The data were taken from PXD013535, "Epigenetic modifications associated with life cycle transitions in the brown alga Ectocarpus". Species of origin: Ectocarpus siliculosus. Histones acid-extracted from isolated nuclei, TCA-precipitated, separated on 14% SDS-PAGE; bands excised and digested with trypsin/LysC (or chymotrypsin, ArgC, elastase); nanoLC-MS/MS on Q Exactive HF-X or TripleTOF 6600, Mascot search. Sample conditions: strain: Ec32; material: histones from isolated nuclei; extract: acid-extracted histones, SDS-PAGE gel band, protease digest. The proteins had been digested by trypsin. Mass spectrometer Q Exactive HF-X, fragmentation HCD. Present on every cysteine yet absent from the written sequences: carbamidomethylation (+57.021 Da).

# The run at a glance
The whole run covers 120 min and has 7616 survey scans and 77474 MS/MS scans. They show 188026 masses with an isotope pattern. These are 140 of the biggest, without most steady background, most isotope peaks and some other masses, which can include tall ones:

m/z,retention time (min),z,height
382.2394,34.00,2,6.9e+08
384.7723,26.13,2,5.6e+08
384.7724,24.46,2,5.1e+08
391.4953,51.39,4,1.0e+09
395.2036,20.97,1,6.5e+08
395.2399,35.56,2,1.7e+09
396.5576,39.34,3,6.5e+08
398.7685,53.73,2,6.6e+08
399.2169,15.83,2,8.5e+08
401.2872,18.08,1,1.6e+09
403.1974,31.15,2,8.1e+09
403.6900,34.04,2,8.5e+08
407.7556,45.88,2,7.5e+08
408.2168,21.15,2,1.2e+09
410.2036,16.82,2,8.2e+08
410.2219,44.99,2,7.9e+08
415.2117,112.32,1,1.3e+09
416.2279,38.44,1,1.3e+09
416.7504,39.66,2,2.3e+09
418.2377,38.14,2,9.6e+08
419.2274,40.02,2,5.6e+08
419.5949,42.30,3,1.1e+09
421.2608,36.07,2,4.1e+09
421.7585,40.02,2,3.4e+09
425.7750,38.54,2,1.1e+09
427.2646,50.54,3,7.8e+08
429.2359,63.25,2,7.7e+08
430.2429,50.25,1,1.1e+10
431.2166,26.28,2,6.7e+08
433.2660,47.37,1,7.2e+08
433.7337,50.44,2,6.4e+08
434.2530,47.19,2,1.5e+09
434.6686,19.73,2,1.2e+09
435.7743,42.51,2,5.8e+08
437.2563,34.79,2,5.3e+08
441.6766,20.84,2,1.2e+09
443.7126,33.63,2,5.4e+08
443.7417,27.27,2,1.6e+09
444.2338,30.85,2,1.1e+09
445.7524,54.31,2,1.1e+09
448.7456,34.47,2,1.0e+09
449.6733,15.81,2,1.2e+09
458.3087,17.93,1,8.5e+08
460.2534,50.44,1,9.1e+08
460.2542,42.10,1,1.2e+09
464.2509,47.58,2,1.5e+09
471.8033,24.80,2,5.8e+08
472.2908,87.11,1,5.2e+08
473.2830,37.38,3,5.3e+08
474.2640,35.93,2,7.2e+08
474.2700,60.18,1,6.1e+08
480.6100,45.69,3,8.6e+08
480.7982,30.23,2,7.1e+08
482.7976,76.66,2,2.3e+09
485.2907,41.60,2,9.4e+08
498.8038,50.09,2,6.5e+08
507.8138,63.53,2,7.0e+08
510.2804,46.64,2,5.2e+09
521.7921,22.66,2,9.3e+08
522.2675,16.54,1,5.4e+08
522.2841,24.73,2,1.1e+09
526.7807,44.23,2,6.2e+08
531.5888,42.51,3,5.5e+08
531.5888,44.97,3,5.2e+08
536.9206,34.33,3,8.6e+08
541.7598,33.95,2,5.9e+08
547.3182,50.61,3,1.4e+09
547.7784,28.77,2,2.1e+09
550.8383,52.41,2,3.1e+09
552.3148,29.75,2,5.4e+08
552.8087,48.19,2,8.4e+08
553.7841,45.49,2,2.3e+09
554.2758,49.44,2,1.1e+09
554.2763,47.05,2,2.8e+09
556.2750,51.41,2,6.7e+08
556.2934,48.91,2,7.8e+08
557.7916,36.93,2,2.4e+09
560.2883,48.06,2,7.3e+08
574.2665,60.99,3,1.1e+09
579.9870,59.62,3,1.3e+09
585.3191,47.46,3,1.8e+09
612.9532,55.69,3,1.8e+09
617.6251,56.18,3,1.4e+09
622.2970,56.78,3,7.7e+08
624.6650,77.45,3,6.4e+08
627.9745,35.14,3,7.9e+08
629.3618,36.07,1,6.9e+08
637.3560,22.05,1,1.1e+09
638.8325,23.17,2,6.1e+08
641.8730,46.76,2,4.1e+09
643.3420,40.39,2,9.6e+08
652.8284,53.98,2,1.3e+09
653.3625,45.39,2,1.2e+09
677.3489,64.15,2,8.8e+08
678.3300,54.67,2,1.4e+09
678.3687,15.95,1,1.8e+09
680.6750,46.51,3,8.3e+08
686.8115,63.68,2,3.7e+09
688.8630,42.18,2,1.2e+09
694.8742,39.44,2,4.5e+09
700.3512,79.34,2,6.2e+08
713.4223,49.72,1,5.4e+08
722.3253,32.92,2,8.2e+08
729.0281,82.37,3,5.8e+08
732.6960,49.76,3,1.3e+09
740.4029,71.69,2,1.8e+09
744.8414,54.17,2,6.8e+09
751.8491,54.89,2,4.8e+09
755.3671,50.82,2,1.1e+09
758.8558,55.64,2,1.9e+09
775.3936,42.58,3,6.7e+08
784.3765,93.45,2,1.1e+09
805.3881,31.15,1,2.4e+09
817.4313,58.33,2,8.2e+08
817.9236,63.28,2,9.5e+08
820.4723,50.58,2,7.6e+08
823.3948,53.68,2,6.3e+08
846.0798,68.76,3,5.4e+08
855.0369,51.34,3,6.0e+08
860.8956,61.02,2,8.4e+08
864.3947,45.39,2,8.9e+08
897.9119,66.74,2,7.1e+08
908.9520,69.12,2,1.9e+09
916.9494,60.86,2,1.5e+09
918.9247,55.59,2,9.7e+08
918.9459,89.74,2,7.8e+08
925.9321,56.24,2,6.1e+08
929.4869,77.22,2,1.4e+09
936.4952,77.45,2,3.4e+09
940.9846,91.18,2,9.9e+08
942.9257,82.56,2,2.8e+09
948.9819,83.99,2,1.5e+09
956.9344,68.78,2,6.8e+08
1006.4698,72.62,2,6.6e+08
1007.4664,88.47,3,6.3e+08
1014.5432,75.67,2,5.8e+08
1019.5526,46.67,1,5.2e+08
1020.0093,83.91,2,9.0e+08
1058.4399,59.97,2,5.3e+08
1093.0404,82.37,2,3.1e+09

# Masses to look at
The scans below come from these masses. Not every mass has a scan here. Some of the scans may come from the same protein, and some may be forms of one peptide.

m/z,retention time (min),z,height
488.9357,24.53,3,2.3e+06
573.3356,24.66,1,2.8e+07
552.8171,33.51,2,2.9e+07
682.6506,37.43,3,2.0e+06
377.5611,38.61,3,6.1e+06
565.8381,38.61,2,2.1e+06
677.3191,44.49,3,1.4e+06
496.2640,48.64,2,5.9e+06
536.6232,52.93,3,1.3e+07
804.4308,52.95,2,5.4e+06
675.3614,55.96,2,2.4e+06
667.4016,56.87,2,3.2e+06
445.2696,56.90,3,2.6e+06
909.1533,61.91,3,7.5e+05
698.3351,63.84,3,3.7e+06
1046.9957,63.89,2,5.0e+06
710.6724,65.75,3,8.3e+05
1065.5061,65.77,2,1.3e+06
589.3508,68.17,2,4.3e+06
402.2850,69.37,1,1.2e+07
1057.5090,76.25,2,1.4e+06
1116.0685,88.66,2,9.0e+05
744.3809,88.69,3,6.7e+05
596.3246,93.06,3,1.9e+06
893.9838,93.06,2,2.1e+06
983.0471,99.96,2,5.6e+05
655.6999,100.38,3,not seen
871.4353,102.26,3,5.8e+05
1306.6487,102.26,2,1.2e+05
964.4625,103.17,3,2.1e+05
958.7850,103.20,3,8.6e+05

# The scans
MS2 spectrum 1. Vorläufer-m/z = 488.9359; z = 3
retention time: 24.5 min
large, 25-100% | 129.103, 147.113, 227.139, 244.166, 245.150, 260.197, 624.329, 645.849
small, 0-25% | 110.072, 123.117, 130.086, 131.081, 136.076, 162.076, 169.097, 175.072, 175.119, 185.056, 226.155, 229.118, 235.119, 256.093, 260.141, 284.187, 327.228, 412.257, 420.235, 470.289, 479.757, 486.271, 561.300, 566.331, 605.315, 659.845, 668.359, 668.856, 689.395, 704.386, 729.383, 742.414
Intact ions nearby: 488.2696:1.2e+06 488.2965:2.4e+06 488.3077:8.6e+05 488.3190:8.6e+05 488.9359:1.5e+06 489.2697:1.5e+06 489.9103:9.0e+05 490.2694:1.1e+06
Peptide: LRTDNTIRYNAK (confidence 90%)
From: 60S ribosomal protein L39 (Esi_0077_0072, D8LSX1)
Fragment ions: y1-H2O at 129.103, y1-NH3 at 130.086, imm Y at 136.076, y1 at 147.113, b4-NH3++ at 235.119, b4 at 486.271, b10++ at 624.329, b11++ at 659.845

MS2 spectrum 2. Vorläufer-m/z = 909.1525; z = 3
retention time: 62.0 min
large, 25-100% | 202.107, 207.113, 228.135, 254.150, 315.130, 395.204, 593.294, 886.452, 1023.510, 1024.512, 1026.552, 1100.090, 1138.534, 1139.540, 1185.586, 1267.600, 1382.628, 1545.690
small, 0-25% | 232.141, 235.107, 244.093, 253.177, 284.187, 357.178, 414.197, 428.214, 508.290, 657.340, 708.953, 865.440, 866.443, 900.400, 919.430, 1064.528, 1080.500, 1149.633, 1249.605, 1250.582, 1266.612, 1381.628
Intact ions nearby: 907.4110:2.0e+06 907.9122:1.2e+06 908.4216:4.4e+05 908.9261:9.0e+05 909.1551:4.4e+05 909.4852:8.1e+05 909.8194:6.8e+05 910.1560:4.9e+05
Peptide: unidentified

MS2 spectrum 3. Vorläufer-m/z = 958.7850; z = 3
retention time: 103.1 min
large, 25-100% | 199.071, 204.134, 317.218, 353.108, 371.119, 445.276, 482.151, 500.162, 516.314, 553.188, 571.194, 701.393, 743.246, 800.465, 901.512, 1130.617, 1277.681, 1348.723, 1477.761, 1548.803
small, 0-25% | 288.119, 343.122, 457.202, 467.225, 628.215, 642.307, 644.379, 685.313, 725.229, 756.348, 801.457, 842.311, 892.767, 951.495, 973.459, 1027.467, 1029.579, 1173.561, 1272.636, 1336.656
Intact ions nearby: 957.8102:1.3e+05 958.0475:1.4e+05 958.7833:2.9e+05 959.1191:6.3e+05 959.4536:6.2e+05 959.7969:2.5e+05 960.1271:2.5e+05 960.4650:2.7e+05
Peptide: [-17.0265]-QGDSEAGDVNPSSVAEAFTQTVGQAGAIGK (confidence 99%)
From: Dihydroflavonol-4-reductase (Esi_0017_0193, D7FMQ6)
Fragment ions: y2 at 204.134, internal-SEA at 288.119, y3 at 317.218, a4 at 343.122, b4-H2O at 353.108, b4 at 371.119, y5 at 445.276, b5-H2O at 482.151, b5 at 500.162, y6 at 516.314, b6-H2O at 553.188, b6 at 571.194, b7 at 628.215, y7 at 644.379, y8 at 701.393, b8-H2O at 725.229, b8 at 743.246, y9 at 800.465, b9 at 842.311, y10 at 901.512, y20-NH3++ at 951.495, y11 at 1029.579, y12 at 1130.617, y13 at 1277.681, y14 at 1348.723, y15 at 1477.761, y16 at 1548.803

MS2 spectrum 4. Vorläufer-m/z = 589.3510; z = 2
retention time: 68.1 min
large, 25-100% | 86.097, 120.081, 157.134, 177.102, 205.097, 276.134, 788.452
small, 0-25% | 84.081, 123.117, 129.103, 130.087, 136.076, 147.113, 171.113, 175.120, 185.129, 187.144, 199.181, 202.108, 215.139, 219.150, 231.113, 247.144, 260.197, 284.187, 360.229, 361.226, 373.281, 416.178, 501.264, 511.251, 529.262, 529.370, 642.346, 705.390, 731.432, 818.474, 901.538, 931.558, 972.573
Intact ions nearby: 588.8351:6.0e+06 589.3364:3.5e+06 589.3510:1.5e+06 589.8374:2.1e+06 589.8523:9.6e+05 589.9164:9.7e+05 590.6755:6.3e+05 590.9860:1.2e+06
Peptide: FVLLSSVGVTR (confidence 90%)
From: Dihydroflavonol-4-reductase (Esi_0017_0193, D7FMQ6)
Fragment ions: imm L/I at 86.097, imm F at 120.081, y1 at 175.120, a2 at 219.150, b2 at 247.144, b3 at 360.229, y7 at 705.390, y8 at 818.474, y9 at 931.558
Apparently also in the isolation window: GFAIGSDGVLLK (2+, m/z 588.83): y1 at 147.113, b2 at 205.097, y2 at 260.197, b3 at 276.134, y3 at 373.281, y5 at 529.370, y7 at 731.432, y8 at 788.452, y9 at 901.538, y10 at 972.573

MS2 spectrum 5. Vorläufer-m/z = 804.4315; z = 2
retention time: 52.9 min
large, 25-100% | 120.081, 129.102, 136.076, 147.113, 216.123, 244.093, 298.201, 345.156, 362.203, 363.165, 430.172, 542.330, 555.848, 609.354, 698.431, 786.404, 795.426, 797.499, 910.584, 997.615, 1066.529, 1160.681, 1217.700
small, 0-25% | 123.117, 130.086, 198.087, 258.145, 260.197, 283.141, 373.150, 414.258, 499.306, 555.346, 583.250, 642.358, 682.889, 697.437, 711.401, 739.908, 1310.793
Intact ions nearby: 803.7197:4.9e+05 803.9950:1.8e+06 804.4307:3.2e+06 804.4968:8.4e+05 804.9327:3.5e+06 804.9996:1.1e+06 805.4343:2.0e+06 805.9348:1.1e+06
Peptide: EGGFGYSIVRPGQIK (confidence 99%)
From: Dihydroflavonol-4-reductase (Esi_0017_0193, D7FMQ6)
Fragment ions: imm F at 120.081, y1-H2O at 129.102, y1-NH3 at 130.086, imm Y at 136.076, y1 at 147.113, b3 at 244.093, y2 at 260.197, internal-PGQ at 283.141, b4-H2O at 373.150, b5-H2O at 430.172, y5 at 542.330, y11++ at 609.354, y12++ at 682.889, y6 at 698.431, y13++ at 711.401, y14++ at 739.908, parent-H2O++ at 795.426, y7 at 797.499, y8 at 910.584, y9 at 997.615, b10 at 1066.529, y10 at 1160.681, y11 at 1217.700

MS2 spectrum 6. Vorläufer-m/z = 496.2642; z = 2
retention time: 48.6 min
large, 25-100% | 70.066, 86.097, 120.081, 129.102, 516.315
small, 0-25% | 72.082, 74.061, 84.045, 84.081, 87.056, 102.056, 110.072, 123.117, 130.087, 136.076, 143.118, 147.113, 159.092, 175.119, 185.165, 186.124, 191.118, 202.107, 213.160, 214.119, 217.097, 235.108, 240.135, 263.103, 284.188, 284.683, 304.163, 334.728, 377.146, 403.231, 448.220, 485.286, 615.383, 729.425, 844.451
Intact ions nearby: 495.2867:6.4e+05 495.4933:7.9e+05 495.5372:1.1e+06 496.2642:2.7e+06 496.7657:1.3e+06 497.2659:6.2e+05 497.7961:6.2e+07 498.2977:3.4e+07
Peptide: FDNVLVER (confidence 99%)
From: Probable enoyl-CoA hydratase, mitochondrial (Esi_0030_0175, D8LKM6)
Fragment ions: imm V at 72.082, imm E-H2O at 84.045, imm L/I at 86.097, imm N at 87.056, imm E at 102.056, imm F at 120.081, y1 at 175.119, internal-VL-CO at 185.165, internal-NV-CO at 186.124, internal-VL at 213.160, internal-NV at 214.119, a2 at 235.108, b2 at 263.103, y2 at 304.163, b3 at 377.146, y3 at 403.231, y4 at 516.315, y5 at 615.383, y6 at 729.425, y7 at 844.451

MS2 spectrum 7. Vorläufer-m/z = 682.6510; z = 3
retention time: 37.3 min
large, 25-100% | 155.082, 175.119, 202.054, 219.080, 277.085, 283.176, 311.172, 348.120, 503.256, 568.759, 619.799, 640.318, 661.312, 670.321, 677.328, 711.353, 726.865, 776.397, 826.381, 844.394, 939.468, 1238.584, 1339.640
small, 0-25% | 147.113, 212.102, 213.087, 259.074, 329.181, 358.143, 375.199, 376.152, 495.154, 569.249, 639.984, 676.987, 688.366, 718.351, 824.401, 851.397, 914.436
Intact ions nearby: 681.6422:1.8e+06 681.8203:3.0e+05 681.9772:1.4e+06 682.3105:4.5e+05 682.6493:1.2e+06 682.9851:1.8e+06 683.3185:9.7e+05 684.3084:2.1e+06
Peptide: AM[+15.9949]EM[+15.9949]VLTGNQIDAHQAER (confidence 99%)
From: Probable enoyl-CoA hydratase, mitochondrial (Esi_0030_0175, D8LKM6)
Fragment ions: b2-CH4SO at 155.082, y1 at 175.119, b2 at 219.080, internal-M[+15.9949]E-H2O at 259.074, internal-M[+15.9949]E at 277.085, b3 at 348.120, internal-EM[+15.9949]V-H2O at 358.143, y3 at 375.199, internal-EM[+15.9949]V at 376.152, b4 at 495.154, y4 at 503.256, y11++ at 619.799, y5 at 640.318, y12-H2O++ at 661.312, y12++ at 670.321, y6 at 711.353, y13-NH3++ at 718.351, y13++ at 726.865, y14++ at 776.397, y7 at 826.381, y16++ at 914.436, y8 at 939.468, y11 at 1238.584, y12 at 1339.640

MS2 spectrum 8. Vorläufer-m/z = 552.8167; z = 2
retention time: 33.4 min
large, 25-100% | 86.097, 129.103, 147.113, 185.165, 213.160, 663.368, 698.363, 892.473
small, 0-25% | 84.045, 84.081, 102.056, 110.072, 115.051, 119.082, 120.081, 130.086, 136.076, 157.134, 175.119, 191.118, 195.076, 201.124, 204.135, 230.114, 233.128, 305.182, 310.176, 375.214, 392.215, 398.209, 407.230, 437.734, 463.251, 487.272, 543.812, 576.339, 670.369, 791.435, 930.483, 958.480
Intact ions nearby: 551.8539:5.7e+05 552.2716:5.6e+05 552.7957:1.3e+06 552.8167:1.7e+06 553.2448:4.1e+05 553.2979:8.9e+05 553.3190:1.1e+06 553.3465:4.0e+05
Peptide: LVTQSLASTGK (confidence 99%)
From: Dihydroflavonol-4-reductase (Esi_0017_0193, D7FMQ6)
Fragment ions: imm Q-NH3 at 84.045, imm K-NH3 at 84.081, imm L/I at 86.097, y1-H2O at 129.103, y1-NH3 at 130.086, y1 at 147.113, a2 at 185.165, internal-VT at 201.124, y2 at 204.135, b2 at 213.160, internal-TQ at 230.114, y3 at 305.182, y4 at 392.215, y9-H2O++ at 437.734, y5 at 463.251, y10-H2O++ at 487.272, parent-H2O++ at 543.812, y6 at 576.339, y7 at 663.368, y9 at 892.473
Apparently also in the isolation window: AFRPPEPYK (2+, m/z 552.80): y2 at 310.176, b3 at 375.214, y3 at 407.230, b6 at 698.363, b8 at 958.480

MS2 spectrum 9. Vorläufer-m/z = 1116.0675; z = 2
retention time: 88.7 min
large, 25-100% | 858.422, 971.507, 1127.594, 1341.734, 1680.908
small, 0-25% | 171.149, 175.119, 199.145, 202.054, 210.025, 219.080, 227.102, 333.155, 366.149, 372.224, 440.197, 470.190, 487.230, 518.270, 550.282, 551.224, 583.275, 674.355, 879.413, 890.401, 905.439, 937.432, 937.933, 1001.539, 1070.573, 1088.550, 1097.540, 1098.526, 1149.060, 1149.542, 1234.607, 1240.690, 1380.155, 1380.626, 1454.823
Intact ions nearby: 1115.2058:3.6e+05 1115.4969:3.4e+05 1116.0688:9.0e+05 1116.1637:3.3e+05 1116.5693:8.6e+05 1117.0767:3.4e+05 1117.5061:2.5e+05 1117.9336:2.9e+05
Peptide: AM[+15.9949]FGQPEITLGVIPGWGGTQR (confidence 99%)
From: Probable enoyl-CoA hydratase, mitochondrial (Esi_0030_0175, D8LKM6)
Fragment ions: y1 at 175.119, b2 at 219.080, internal-PE at 227.102, internal-FGQ at 333.155, b3 at 366.149, b5-CH4SO at 487.230, y5 at 518.270, b5 at 551.224, y8 at 858.422, b8 at 890.401, y9 at 971.507, y10 at 1070.573, y11 at 1127.594, y12 at 1240.690, y13 at 1341.734, y14 at 1454.823, y16 at 1680.908

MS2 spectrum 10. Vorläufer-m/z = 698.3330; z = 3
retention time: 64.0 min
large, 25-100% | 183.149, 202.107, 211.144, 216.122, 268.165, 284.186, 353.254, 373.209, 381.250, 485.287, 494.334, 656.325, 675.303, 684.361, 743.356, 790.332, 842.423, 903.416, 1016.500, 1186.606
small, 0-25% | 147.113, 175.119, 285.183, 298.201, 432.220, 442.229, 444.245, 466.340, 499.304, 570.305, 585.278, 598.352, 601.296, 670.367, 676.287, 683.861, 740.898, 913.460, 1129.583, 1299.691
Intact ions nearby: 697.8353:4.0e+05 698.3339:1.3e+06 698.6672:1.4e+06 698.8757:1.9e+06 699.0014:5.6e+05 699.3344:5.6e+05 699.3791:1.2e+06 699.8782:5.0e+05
Peptide: GDPFLAYSNSGAAVSPDAPEK (confidence 90%)
From: Dihydroflavonol-4-reductase (Esi_0017_0193, D7FMQ6)
Fragment ions: y1 at 147.113, y3 at 373.209, y4 at 444.245, b6 at 601.296, y6 at 656.325, y7 at 743.356, y8 at 842.423, y9 at 913.460

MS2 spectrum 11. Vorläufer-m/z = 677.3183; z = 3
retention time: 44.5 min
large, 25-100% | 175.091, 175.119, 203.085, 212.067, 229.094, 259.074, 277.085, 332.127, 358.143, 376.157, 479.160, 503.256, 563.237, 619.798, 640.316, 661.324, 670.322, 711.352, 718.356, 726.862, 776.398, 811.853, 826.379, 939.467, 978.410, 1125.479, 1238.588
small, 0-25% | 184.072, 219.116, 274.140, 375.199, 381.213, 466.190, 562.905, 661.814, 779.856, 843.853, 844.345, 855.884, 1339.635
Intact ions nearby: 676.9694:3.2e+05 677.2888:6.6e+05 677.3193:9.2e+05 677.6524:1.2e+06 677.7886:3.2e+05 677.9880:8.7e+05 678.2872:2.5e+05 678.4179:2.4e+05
Against scan 7, this peptide measures about 16.00 Da lighter. The peaks in common include scan 7's y7, y8, y11, y11++, y12, y12++, y13++ and y14++. Moved by the same mass: that scan's b2 to 203.085, b3 to 332.127, b4 to 479.160.
Peptide: AMEM[+15.9949]VLTGNQIDAHQAER (confidence 99%)
From: Probable enoyl-CoA hydratase, mitochondrial (Esi_0030_0175, D8LKM6)
Fragment ions: a2 at 175.091, y1 at 175.119, b2 at 203.085, internal-EM[+15.9949]-H2O at 259.074, internal-EM[+15.9949] at 277.085, b3 at 332.127, y3 at 375.199, b4 at 479.160, y4 at 503.256, y11++ at 619.798, y5 at 640.316, y12-NH3++ at 661.814, y12++ at 670.322, y6 at 711.352, y13-NH3++ at 718.356, y13++ at 726.862, y14++ at 776.398, y7 at 826.379, y8 at 939.467, y11 at 1238.588, y12 at 1339.635

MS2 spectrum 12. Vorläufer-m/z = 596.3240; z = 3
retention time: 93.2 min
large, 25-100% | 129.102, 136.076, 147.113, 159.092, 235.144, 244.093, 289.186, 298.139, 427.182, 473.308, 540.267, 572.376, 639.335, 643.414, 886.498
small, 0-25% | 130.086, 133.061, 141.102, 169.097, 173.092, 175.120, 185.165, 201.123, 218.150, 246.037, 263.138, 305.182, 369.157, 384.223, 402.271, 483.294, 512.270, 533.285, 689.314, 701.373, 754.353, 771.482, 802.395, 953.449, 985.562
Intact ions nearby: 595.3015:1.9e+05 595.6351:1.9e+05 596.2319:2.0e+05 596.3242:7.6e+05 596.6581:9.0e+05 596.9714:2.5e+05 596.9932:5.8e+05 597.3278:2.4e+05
Peptide: VYPAEELVDQAVAIAAK (confidence 99%)
From: Probable enoyl-CoA hydratase, mitochondrial (Esi_0030_0175, D8LKM6)
Fragment ions: y1-H2O at 129.102, y1-NH3 at 130.086, imm Y at 136.076, internal-PA-CO at 141.102, y1 at 147.113, internal-PA at 169.097, y2-NH3 at 201.123, y2 at 218.150, a2 at 235.144, internal-DQ at 244.093, b2 at 263.138, y3 at 289.186, internal-PAE at 298.139, y4 at 402.271, internal-PAEE at 427.182, y5 at 473.308, internal-PAEEL at 540.267, y6 at 572.376, internal-PAEELV at 639.335, y7 at 643.414, b6 at 689.314, b7 at 802.395, y9 at 886.498, y10 at 985.562

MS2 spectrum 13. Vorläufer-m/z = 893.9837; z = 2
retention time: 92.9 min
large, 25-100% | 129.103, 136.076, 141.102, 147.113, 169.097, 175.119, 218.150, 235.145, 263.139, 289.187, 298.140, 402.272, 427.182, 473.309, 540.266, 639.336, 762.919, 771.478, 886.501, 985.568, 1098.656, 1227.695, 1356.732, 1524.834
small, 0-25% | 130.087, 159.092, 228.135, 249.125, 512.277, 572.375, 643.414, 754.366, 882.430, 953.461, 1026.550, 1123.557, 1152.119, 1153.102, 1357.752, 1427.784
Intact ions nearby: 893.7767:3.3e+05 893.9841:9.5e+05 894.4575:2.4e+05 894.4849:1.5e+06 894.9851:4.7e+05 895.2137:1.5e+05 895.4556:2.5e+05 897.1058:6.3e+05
Same neutral mass as scan 12, at another charge and at about the same time. Recurring here: scan 12's y2, y3, y4, y5, y6, y7, y9 and y10.
Peptide: VYPAEELVDQAVAIAAK (confidence 99%)
From: Probable enoyl-CoA hydratase, mitochondrial (Esi_0030_0175, D8LKM6)
Fragment ions: y1-H2O at 129.103, y1-NH3 at 130.087, imm Y at 136.076, internal-PA-CO at 141.102, y1 at 147.113, internal-PA at 169.097, y2 at 218.150, a2 at 235.145, b2 at 263.139, y3 at 289.187, internal-PAE at 298.140, y4 at 402.272, internal-PAEE at 427.182, y5 at 473.309, internal-PAEEL at 540.266, y6 at 572.375, internal-PAEELV at 639.336, y7 at 643.414, y15++ at 762.919, y8 at 771.478, y9 at 886.501, y10 at 985.568, y11 at 1098.656, y12 at 1227.695, y13 at 1356.732, y14 at 1427.784, y15 at 1524.834

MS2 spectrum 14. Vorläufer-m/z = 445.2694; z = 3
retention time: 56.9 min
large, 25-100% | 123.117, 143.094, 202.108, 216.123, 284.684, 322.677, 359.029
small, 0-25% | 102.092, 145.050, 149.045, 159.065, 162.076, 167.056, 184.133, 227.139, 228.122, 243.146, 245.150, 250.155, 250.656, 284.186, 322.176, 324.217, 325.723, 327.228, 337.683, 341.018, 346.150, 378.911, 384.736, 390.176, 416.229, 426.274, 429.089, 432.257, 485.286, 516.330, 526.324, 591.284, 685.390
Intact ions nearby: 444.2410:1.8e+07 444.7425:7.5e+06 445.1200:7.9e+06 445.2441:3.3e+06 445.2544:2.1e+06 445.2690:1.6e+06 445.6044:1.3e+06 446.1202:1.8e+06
Peptide: RFVLLSSVGVTR (confidence 60%)
From: Dihydroflavonol-4-reductase (Esi_0017_0193, D7FMQ6), if the peptide is right
Fragment ions: b4-NH3++ at 250.155, y4 at 432.257, b4 at 516.330

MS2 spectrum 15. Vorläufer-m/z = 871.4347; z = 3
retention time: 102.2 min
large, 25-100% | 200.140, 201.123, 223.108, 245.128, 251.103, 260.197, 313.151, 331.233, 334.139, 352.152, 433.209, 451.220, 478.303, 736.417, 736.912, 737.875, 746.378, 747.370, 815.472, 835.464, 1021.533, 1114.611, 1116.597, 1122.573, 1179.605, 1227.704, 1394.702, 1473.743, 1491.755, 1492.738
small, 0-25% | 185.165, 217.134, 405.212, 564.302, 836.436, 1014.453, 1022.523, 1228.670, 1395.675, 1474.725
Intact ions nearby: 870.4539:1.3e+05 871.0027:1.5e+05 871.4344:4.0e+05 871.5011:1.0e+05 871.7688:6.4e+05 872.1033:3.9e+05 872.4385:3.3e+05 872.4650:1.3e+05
Peptide: SYTVINSLGDAPSQGTWDELFAKL (confidence 99%)
From: Dihydroflavonol-4-reductase (Esi_0017_0193, D7FMQ6)
Fragment ions: internal-AK at 200.140, internal-TV at 201.123, a2 at 223.108, b2 at 251.103, y2 at 260.197, internal-PSQ at 313.151, y3 at 331.233, b3-H2O at 334.139, b3 at 352.152, b4-H2O at 433.209, b4 at 451.220, y4 at 478.303, b5 at 564.302, y13-NH3++ at 737.875, y13++ at 746.378, b7-H2O at 747.370, y7 at 835.464, y8 at 1021.533, y9 at 1122.573, y10 at 1179.605, y12 at 1394.702, y13-H2O at 1473.743, y13-NH3 at 1474.725, y13 at 1491.755

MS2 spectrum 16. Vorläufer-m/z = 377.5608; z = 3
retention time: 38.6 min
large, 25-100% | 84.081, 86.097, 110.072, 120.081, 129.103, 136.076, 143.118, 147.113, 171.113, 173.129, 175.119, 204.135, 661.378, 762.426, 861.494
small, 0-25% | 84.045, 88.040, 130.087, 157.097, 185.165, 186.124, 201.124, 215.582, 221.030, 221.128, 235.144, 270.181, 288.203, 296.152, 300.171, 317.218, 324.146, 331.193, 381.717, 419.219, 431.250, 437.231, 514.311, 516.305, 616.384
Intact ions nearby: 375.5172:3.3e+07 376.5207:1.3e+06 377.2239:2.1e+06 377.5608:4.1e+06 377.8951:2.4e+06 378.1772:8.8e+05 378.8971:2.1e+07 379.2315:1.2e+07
Peptide: VGIVTFNRPK (confidence 99%)
From: Probable enoyl-CoA hydratase, mitochondrial (Esi_0030_0175, D8LKM6)
Fragment ions: imm K-NH3 at 84.081, imm L/I at 86.097, imm F at 120.081, a2 at 129.103, y1-NH3 at 130.087, internal-GI-CO at 143.118, y1 at 147.113, b2 at 157.097, internal-GI at 171.113, internal-VT-CO at 173.129, internal-VT at 201.124, b3 at 270.181, y5++ at 331.193, y6++ at 381.717, y7++ at 431.250, y4 at 514.311, y9++ at 516.305, y5 at 661.378, y6 at 762.426, y7 at 861.494

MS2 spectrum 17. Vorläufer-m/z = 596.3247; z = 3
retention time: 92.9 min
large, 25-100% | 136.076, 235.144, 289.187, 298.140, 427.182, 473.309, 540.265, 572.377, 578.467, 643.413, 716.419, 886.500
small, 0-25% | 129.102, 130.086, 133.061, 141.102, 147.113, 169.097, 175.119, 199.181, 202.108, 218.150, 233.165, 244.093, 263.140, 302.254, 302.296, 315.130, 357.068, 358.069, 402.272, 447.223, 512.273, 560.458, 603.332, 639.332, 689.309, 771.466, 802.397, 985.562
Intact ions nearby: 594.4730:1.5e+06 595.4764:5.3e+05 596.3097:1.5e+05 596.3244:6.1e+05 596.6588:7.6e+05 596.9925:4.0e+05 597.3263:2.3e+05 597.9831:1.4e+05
Same neutral mass as scan 13, in a different charge state and at about the same time. The peaks in common include scan 13's y3, y4, y5, y6, y7, y8, y9 and y10.
Peptide: VYPAEELVDQAVAIAAK (confidence 99%)
From: Probable enoyl-CoA hydratase, mitochondrial (Esi_0030_0175, D8LKM6)
Fragment ions: y1-H2O at 129.102, y1-NH3 at 130.086, imm Y at 136.076, internal-PA-CO at 141.102, y1 at 147.113, internal-PA at 169.097, y2 at 218.150, a2 at 235.144, internal-DQ at 244.093, b2 at 263.140, y3 at 289.187, internal-PAE at 298.140, internal-DQA at 315.130, y4 at 402.272, internal-PAEE at 427.182, y5 at 473.309, internal-PAEEL at 540.265, y6 at 572.377, internal-PAEELV at 639.332, y7 at 643.413, b6 at 689.309, y8 at 771.466, b7 at 802.397, y9 at 886.500, y10 at 985.562

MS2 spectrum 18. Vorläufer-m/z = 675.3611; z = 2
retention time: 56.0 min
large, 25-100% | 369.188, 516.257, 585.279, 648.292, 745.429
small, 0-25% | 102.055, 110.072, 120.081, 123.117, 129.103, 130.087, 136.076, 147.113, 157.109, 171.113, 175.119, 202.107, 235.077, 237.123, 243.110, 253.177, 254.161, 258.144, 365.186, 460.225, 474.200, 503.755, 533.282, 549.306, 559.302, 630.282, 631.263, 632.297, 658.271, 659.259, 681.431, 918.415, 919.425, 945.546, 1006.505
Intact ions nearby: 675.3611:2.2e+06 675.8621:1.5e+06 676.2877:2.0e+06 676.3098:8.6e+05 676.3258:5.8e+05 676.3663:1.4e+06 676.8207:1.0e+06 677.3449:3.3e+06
Peptide: IGSM[+15.9949]SLPVALM[+15.9949]AK (confidence 99%)
From: Probable enoyl-CoA hydratase, mitochondrial (Esi_0030_0175, D8LKM6)
Fragment ions: y1-H2O at 129.103, y1-NH3 at 130.087, y1 at 147.113, b2 at 171.113, b3 at 258.144, y3 at 365.186, b5-H2O at 474.200, y5 at 549.306, y7-CH4SO at 681.431, y7 at 745.429, y9 at 945.546

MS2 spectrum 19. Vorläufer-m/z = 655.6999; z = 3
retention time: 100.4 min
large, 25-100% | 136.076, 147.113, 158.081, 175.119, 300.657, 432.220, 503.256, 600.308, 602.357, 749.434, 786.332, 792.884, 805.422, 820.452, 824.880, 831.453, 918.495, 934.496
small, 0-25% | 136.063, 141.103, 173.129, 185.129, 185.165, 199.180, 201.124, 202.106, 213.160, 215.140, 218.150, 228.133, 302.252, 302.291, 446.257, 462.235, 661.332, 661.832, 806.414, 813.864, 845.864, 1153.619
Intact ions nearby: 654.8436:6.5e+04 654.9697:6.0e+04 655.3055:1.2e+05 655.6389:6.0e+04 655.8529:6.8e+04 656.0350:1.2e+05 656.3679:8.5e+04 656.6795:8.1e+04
Peptide: ADKFPFVILNAFGVLDAK (confidence 99%)
From: Dihydroflavonol-4-reductase (Esi_0017_0193, D7FMQ6)
Fragment ions: y1 at 147.113, y2-NH3 at 201.124, y2 at 218.150, y4 at 446.257, b4 at 462.235, y6 at 602.357, y7 at 749.434, b7 at 805.422, y8 at 820.452, b8 at 918.495, y9 at 934.496

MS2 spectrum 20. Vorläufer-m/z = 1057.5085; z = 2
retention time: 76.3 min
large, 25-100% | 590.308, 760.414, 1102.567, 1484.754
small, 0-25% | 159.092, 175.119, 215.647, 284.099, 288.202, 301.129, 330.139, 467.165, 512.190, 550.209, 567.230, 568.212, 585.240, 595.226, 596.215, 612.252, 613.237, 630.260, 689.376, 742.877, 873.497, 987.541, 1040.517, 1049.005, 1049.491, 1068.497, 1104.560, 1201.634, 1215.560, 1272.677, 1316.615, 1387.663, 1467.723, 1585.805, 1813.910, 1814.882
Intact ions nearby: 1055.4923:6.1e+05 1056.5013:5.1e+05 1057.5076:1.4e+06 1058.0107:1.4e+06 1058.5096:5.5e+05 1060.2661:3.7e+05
Peptide: WNGGNTPDAVDNLAVGNMLR (confidence 99%)
From: Dihydroflavonol-4-reductase (Esi_0017_0193, D7FMQ6)
Fragment ions: imm W at 159.092, y1 at 175.119, y2 at 288.202, b2 at 301.129, internal-GGNT at 330.139, b5-NH3 at 512.190, y5 at 590.308, b6-H2O at 612.252, b6-NH3 at 613.237, b6 at 630.260, y6 at 689.376, y14++ at 742.877, y7 at 760.414, y8 at 873.497, y9 at 987.541, y10 at 1102.567, y11 at 1201.634, y12 at 1272.677, y14-NH3 at 1467.723, y14 at 1484.754, y15 at 1585.805

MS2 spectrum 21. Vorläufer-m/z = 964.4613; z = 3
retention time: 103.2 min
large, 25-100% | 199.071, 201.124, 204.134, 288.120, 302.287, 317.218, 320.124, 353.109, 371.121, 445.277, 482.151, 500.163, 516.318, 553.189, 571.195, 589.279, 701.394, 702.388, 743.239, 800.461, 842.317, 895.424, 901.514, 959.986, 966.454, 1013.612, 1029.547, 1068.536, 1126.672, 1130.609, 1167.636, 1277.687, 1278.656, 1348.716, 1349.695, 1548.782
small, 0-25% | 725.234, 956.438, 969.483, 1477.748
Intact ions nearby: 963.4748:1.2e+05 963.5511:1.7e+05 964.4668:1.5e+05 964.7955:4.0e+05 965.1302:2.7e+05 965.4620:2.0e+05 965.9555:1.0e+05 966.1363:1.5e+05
Against scan 3, the neutral mass is about 17.03 Da heavier. Recurring here: that scan's y8, y9, y10, y12, y13, y14, y15 and y16.
Peptide: QGDSEAGDVNPSSVAEAFTQTVGQAGAIGK (confidence 90%)
From: Dihydroflavonol-4-reductase (Esi_0017_0193, D7FMQ6)
Fragment ions: internal-TV at 201.124, y2 at 204.134, internal-SEA at 288.120, y3 at 317.218, b4-NH3 at 371.121, y5 at 445.277, b5-NH3 at 500.163, y6 at 516.318, b6-NH3 at 571.195, y8 at 701.394, b8-NH3 at 743.239, y9 at 800.461, b9-NH3 at 842.317, y10 at 901.514, y20++ at 959.986, y12 at 1130.609, y13 at 1277.687, y14 at 1348.716, y15 at 1477.748, y16 at 1548.782

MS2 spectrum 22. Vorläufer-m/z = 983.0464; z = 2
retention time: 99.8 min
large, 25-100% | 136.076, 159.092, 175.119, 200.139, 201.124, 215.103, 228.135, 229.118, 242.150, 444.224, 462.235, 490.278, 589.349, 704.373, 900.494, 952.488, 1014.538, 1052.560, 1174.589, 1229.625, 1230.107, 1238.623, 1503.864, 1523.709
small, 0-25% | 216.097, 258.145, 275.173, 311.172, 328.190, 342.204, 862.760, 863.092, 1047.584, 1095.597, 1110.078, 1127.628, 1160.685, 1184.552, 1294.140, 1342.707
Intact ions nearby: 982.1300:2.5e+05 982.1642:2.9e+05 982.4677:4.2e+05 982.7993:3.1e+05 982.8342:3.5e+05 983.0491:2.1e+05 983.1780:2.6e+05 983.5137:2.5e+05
Peptide: ADKFPFVILNAFGVLDAK (confidence 60%)
From: Dihydroflavonol-4-reductase (Esi_0017_0193, D7FMQ6), if the peptide is right
Fragment ions: y2-H2O at 200.139, y2-NH3 at 201.124, internal-VLD at 328.190, b4-H2O at 444.224, b4 at 462.235, b8-H2O at 900.494, y10 at 1047.584, b10-H2O at 1127.628, y11 at 1160.685, y14 at 1503.864

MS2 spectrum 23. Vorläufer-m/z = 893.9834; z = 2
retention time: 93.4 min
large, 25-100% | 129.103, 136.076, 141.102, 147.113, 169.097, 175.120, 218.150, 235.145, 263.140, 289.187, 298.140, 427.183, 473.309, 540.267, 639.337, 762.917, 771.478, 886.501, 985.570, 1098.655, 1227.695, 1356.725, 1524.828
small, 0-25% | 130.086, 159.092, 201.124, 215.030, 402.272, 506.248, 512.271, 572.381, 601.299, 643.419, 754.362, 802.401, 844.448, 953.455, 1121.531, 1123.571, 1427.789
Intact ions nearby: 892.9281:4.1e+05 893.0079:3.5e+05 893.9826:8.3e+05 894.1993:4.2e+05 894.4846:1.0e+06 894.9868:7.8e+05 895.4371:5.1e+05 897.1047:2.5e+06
Same neutral mass as scan 17, in a different charge state. Recurring here: that scan's y3, y4, y5, y6, y7, y8, y9 and y10.
Peptide: VYPAEELVDQAVAIAAK (confidence 99%)
From: Probable enoyl-CoA hydratase, mitochondrial (Esi_0030_0175, D8LKM6)
Fragment ions: y1-H2O at 129.103, y1-NH3 at 130.086, imm Y at 136.076, internal-PA-CO at 141.102, y1 at 147.113, internal-PA at 169.097, y2-NH3 at 201.124, y2 at 218.150, a2 at 235.145, b2 at 263.140, y3 at 289.187, internal-PAE at 298.140, y4 at 402.272, internal-PAEE at 427.183, y5 at 473.309, internal-PAEEL at 540.267, y6 at 572.381, internal-PAEELV at 639.337, y7 at 643.419, y15++ at 762.917, y8 at 771.478, b7 at 802.401, y16++ at 844.448, y9 at 886.501, y10 at 985.570, y11 at 1098.655, y12 at 1227.695, y14 at 1427.789, y15 at 1524.828

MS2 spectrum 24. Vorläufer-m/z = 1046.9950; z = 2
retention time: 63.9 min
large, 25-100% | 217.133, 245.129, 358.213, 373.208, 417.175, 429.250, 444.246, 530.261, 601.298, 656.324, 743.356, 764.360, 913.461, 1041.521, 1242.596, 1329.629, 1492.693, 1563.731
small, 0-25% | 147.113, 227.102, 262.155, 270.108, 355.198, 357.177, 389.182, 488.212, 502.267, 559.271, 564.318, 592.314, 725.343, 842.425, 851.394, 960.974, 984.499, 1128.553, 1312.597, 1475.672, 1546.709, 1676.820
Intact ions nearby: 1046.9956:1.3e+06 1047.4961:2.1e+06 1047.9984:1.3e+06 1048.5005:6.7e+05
The same neutral mass as scan 10, in a different charge state and at about the same time. Shared peaks include that scan's b6, y1, y3, y4, y6, y7, y8 and y9.
Peptide: GDPFLAYSNSGAAVSPDAPEK (confidence 99%)
From: Dihydroflavonol-4-reductase (Esi_0017_0193, D7FMQ6)
Fragment ions: y1 at 147.113, internal-PF-CO at 217.133, internal-PE at 227.102, internal-PF at 245.129, b3 at 270.108, y3-H2O at 355.198, internal-PFL at 358.213, y3 at 373.208, a4 at 389.182, b4 at 417.175, internal-PFLA at 429.250, y4 at 444.246, a5 at 502.267, b5 at 530.261, y5 at 559.271, internal-PFLAY at 592.314, b6 at 601.298, y6 at 656.324, y7-H2O at 725.343, y7 at 743.356, b7 at 764.360, y8 at 842.425, b8 at 851.394, y9 at 913.461, y19++ at 960.974, y10 at 984.499, y11 at 1041.521, y12 at 1128.553, y13 at 1242.596, y14-NH3 at 1312.597, y14 at 1329.629, y15-NH3 at 1475.672, y15 at 1492.693, y16-NH3 at 1546.709, y16 at 1563.731, y17 at 1676.820

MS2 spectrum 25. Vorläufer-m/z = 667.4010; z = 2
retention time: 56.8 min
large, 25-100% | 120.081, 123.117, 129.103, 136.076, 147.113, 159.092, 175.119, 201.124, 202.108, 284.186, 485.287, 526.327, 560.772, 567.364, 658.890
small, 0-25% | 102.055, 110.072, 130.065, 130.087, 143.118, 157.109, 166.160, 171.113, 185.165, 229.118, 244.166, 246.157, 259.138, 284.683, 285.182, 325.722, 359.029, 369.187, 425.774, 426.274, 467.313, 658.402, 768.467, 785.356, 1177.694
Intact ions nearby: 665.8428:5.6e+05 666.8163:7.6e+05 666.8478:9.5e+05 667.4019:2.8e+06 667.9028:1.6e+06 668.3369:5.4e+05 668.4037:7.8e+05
Peptide: RFVLLSSVGVTR (confidence 60%)
From: Dihydroflavonol-4-reductase (Esi_0017_0193, D7FMQ6), if the peptide is right
Fragment ions: imm F at 120.081, y1-H2O at 157.109, y1 at 175.119, y2-NH3 at 259.138, parent-H2O++ at 658.402, parent-NH3++ at 658.890, y11 at 1177.694

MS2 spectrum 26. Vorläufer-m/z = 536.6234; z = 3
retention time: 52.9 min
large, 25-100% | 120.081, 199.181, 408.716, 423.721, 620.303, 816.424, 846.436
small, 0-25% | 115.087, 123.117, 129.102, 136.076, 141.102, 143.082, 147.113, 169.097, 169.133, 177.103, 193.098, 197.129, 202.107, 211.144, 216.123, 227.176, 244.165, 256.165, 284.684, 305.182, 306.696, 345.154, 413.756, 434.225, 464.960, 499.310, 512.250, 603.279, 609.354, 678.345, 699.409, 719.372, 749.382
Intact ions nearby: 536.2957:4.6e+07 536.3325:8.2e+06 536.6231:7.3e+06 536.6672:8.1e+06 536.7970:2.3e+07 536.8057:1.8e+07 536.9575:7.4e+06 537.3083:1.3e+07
Peptide: EGGFGYSIVRPGQIK (confidence 60%)
From: Dihydroflavonol-4-reductase (Esi_0017_0193, D7FMQ6), if the peptide is right
Fragment ions: imm F at 120.081, y1-H2O at 129.102, imm Y at 136.076, y1 at 147.113, y9++ at 499.310, y11++ at 609.354
Apparently also in the isolation window: AALPVWEGTK (2+, m/z 536.30): b2 at 143.082, b3 at 256.165, y3 at 305.182, y4 at 434.225, y5 at 620.303, y6 at 719.372, y7 at 816.424

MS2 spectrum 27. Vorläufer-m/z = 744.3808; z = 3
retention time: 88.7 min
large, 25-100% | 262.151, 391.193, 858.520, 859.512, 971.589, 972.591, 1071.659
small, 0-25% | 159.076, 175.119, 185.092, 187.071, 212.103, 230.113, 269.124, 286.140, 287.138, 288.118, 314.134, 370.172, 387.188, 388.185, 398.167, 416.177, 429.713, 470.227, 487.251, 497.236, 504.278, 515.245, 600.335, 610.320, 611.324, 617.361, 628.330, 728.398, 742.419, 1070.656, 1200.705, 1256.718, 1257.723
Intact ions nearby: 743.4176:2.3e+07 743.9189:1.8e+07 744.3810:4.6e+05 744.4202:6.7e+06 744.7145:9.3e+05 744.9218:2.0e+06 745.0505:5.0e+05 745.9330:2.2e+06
Peptide: AM[+15.9949]FGQPEITLGVIPGWGGTQR (confidence 60%)
From: Probable enoyl-CoA hydratase, mitochondrial (Esi_0030_0175, D8LKM6), if the peptide is right
Fragment ions: y1 at 175.119, y8++ at 429.713
Apparently also in the isolation window: GATGEVLLQLLESR (2+, m/z 743.42): b3 at 230.113, y2 at 262.151, b4 at 287.138, y3 at 391.193, b5 at 416.177, y4 at 504.278, b6 at 515.245, y5 at 617.361, b7 at 628.330, y8 at 971.589, y9 at 1070.656, y11 at 1256.718

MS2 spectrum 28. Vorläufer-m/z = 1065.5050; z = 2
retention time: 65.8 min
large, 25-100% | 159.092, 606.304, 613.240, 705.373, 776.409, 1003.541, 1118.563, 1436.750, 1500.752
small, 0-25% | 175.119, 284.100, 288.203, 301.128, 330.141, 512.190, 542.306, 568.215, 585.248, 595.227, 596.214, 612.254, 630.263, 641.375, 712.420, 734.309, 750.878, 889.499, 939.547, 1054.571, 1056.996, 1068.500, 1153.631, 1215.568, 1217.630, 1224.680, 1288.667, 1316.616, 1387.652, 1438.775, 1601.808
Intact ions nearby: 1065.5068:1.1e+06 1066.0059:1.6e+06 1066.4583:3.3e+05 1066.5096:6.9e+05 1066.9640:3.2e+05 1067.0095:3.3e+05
Relative to scan 20, the neutral mass is about 15.99 Da heavier. The peaks in common include that scan's b2, b6, y1 and y2. Shifted by that mass: that scan's y5 to 606.304, y6 to 705.373, y7 to 776.409, y8 to 889.499, y9 to 1003.541.
Peptide: WNGGNTPDAVDNLAVGNM[+15.9949]LR (confidence 99%)
From: Dihydroflavonol-4-reductase (Esi_0017_0193, D7FMQ6)
Fragment ions: imm W at 159.092, y1 at 175.119, b2-NH3 at 284.100, y2 at 288.203, b2 at 301.128, internal-GGNT at 330.141, b5-NH3 at 512.190, y5-CH4SO at 542.306, y5 at 606.304, b6-H2O at 612.254, b6-NH3 at 613.240, b6 at 630.263, y6-CH4SO at 641.375, y6 at 705.373, y14++ at 750.878, y7 at 776.409, y8 at 889.499, y9 at 1003.541, y10-CH4SO at 1054.571, parent-NH3++ at 1056.996, y10 at 1118.563, y11-CH4SO at 1153.631, y11 at 1217.630, y12 at 1288.667, y14-CH4SO at 1436.750, y14 at 1500.752, y15 at 1601.808

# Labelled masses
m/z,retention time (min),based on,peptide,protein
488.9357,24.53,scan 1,LRTDNTIRYNAK,60S ribosomal protein L39 (D8LSX1)
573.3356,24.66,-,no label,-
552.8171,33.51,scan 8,LVTQSLASTGK,Dihydroflavonol-4-reductase (D7FMQ6)
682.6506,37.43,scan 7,AM[+15.9949]EM[+15.9949]VLTGNQIDAHQAER,"Probable enoyl-CoA hydratase, mitochondrial (D8LKM6)"
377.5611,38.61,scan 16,VGIVTFNRPK,"Probable enoyl-CoA hydratase, mitochondrial (D8LKM6)"
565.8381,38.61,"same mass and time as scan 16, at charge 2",VGIVTFNRPK,"Probable enoyl-CoA hydratase, mitochondrial (D8LKM6)"
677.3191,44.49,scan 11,AMEM[+15.9949]VLTGNQIDAHQAER,"Probable enoyl-CoA hydratase, mitochondrial (D8LKM6)"
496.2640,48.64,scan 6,FDNVLVER,"Probable enoyl-CoA hydratase, mitochondrial (D8LKM6)"
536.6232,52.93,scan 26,EGGFGYSIVRPGQIK (uncertain),"Dihydroflavonol-4-reductase (D7FMQ6), if the peptide is right"
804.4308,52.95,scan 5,EGGFGYSIVRPGQIK,Dihydroflavonol-4-reductase (D7FMQ6)
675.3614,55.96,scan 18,IGSM[+15.9949]SLPVALM[+15.9949]AK,"Probable enoyl-CoA hydratase, mitochondrial (D8LKM6)"
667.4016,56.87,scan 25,RFVLLSSVGVTR (uncertain),"Dihydroflavonol-4-reductase (D7FMQ6), if the peptide is right"
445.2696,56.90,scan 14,RFVLLSSVGVTR (uncertain),"Dihydroflavonol-4-reductase (D7FMQ6), if the peptide is right"
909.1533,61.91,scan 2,no label,-
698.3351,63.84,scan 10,GDPFLAYSNSGAAVSPDAPEK,Dihydroflavonol-4-reductase (D7FMQ6)
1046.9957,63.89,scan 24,GDPFLAYSNSGAAVSPDAPEK,Dihydroflavonol-4-reductase (D7FMQ6)
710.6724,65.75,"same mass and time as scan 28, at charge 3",WNGGNTPDAVDNLAVGNM[+15.9949]LR,Dihydroflavonol-4-reductase (D7FMQ6)
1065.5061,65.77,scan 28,WNGGNTPDAVDNLAVGNM[+15.9949]LR,Dihydroflavonol-4-reductase (D7FMQ6)
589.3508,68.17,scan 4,FVLLSSVGVTR,Dihydroflavonol-4-reductase (D7FMQ6)
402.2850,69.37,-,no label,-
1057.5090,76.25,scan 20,WNGGNTPDAVDNLAVGNMLR,Dihydroflavonol-4-reductase (D7FMQ6)
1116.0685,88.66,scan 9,AM[+15.9949]FGQPEITLGVIPGWGGTQR,"Probable enoyl-CoA hydratase, mitochondrial (D8LKM6)"
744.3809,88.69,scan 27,AM[+15.9949]FGQPEITLGVIPGWGGTQR (uncertain),"Probable enoyl-CoA hydratase, mitochondrial (D8LKM6), if the peptide is right"
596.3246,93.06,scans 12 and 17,VYPAEELVDQAVAIAAK,"Probable enoyl-CoA hydratase, mitochondrial (D8LKM6)"
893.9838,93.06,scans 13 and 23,VYPAEELVDQAVAIAAK,"Probable enoyl-CoA hydratase, mitochondrial (D8LKM6)"
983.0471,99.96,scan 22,ADKFPFVILNAFGVLDAK (uncertain),"Dihydroflavonol-4-reductase (D7FMQ6), if the peptide is right"
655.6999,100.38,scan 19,ADKFPFVILNAFGVLDAK,Dihydroflavonol-4-reductase (D7FMQ6)
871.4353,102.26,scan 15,SYTVINSLGDAPSQGTWDELFAKL,Dihydroflavonol-4-reductase (D7FMQ6)
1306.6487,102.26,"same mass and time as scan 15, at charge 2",SYTVINSLGDAPSQGTWDELFAKL,Dihydroflavonol-4-reductase (D7FMQ6)
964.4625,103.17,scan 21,QGDSEAGDVNPSSVAEAFTQTVGQAGAIGK,Dihydroflavonol-4-reductase (D7FMQ6)
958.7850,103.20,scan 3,[-17.0265]-QGDSEAGDVNPSSVAEAFTQTVGQAGAIGK,Dihydroflavonol-4-reductase (D7FMQ6)

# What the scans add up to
- Scans 3, 4, 5, 8, 10, 15, 19, 20, 21, 24 and 28: 8 peptides of Dihydroflavonol-4-reductase (Esi_0017_0193, D7FMQ6). These scans cover residues 91-101, 165-184, 195-223, 236-271 and 282-335 of its 335 residues. Scans 14, 22, 25 and 26 may belong here too.
- Scans 6, 7, 9, 11, 12, 13, 16, 17, 18 and 23: 6 peptides of Probable enoyl-CoA hydratase, mitochondrial (Esi_0030_0175, D8LKM6). These scans cover residues 39-46, 50-59, 161-181, 191-208 and 215-244 of its 293 residues. Scan 27 may belong here too.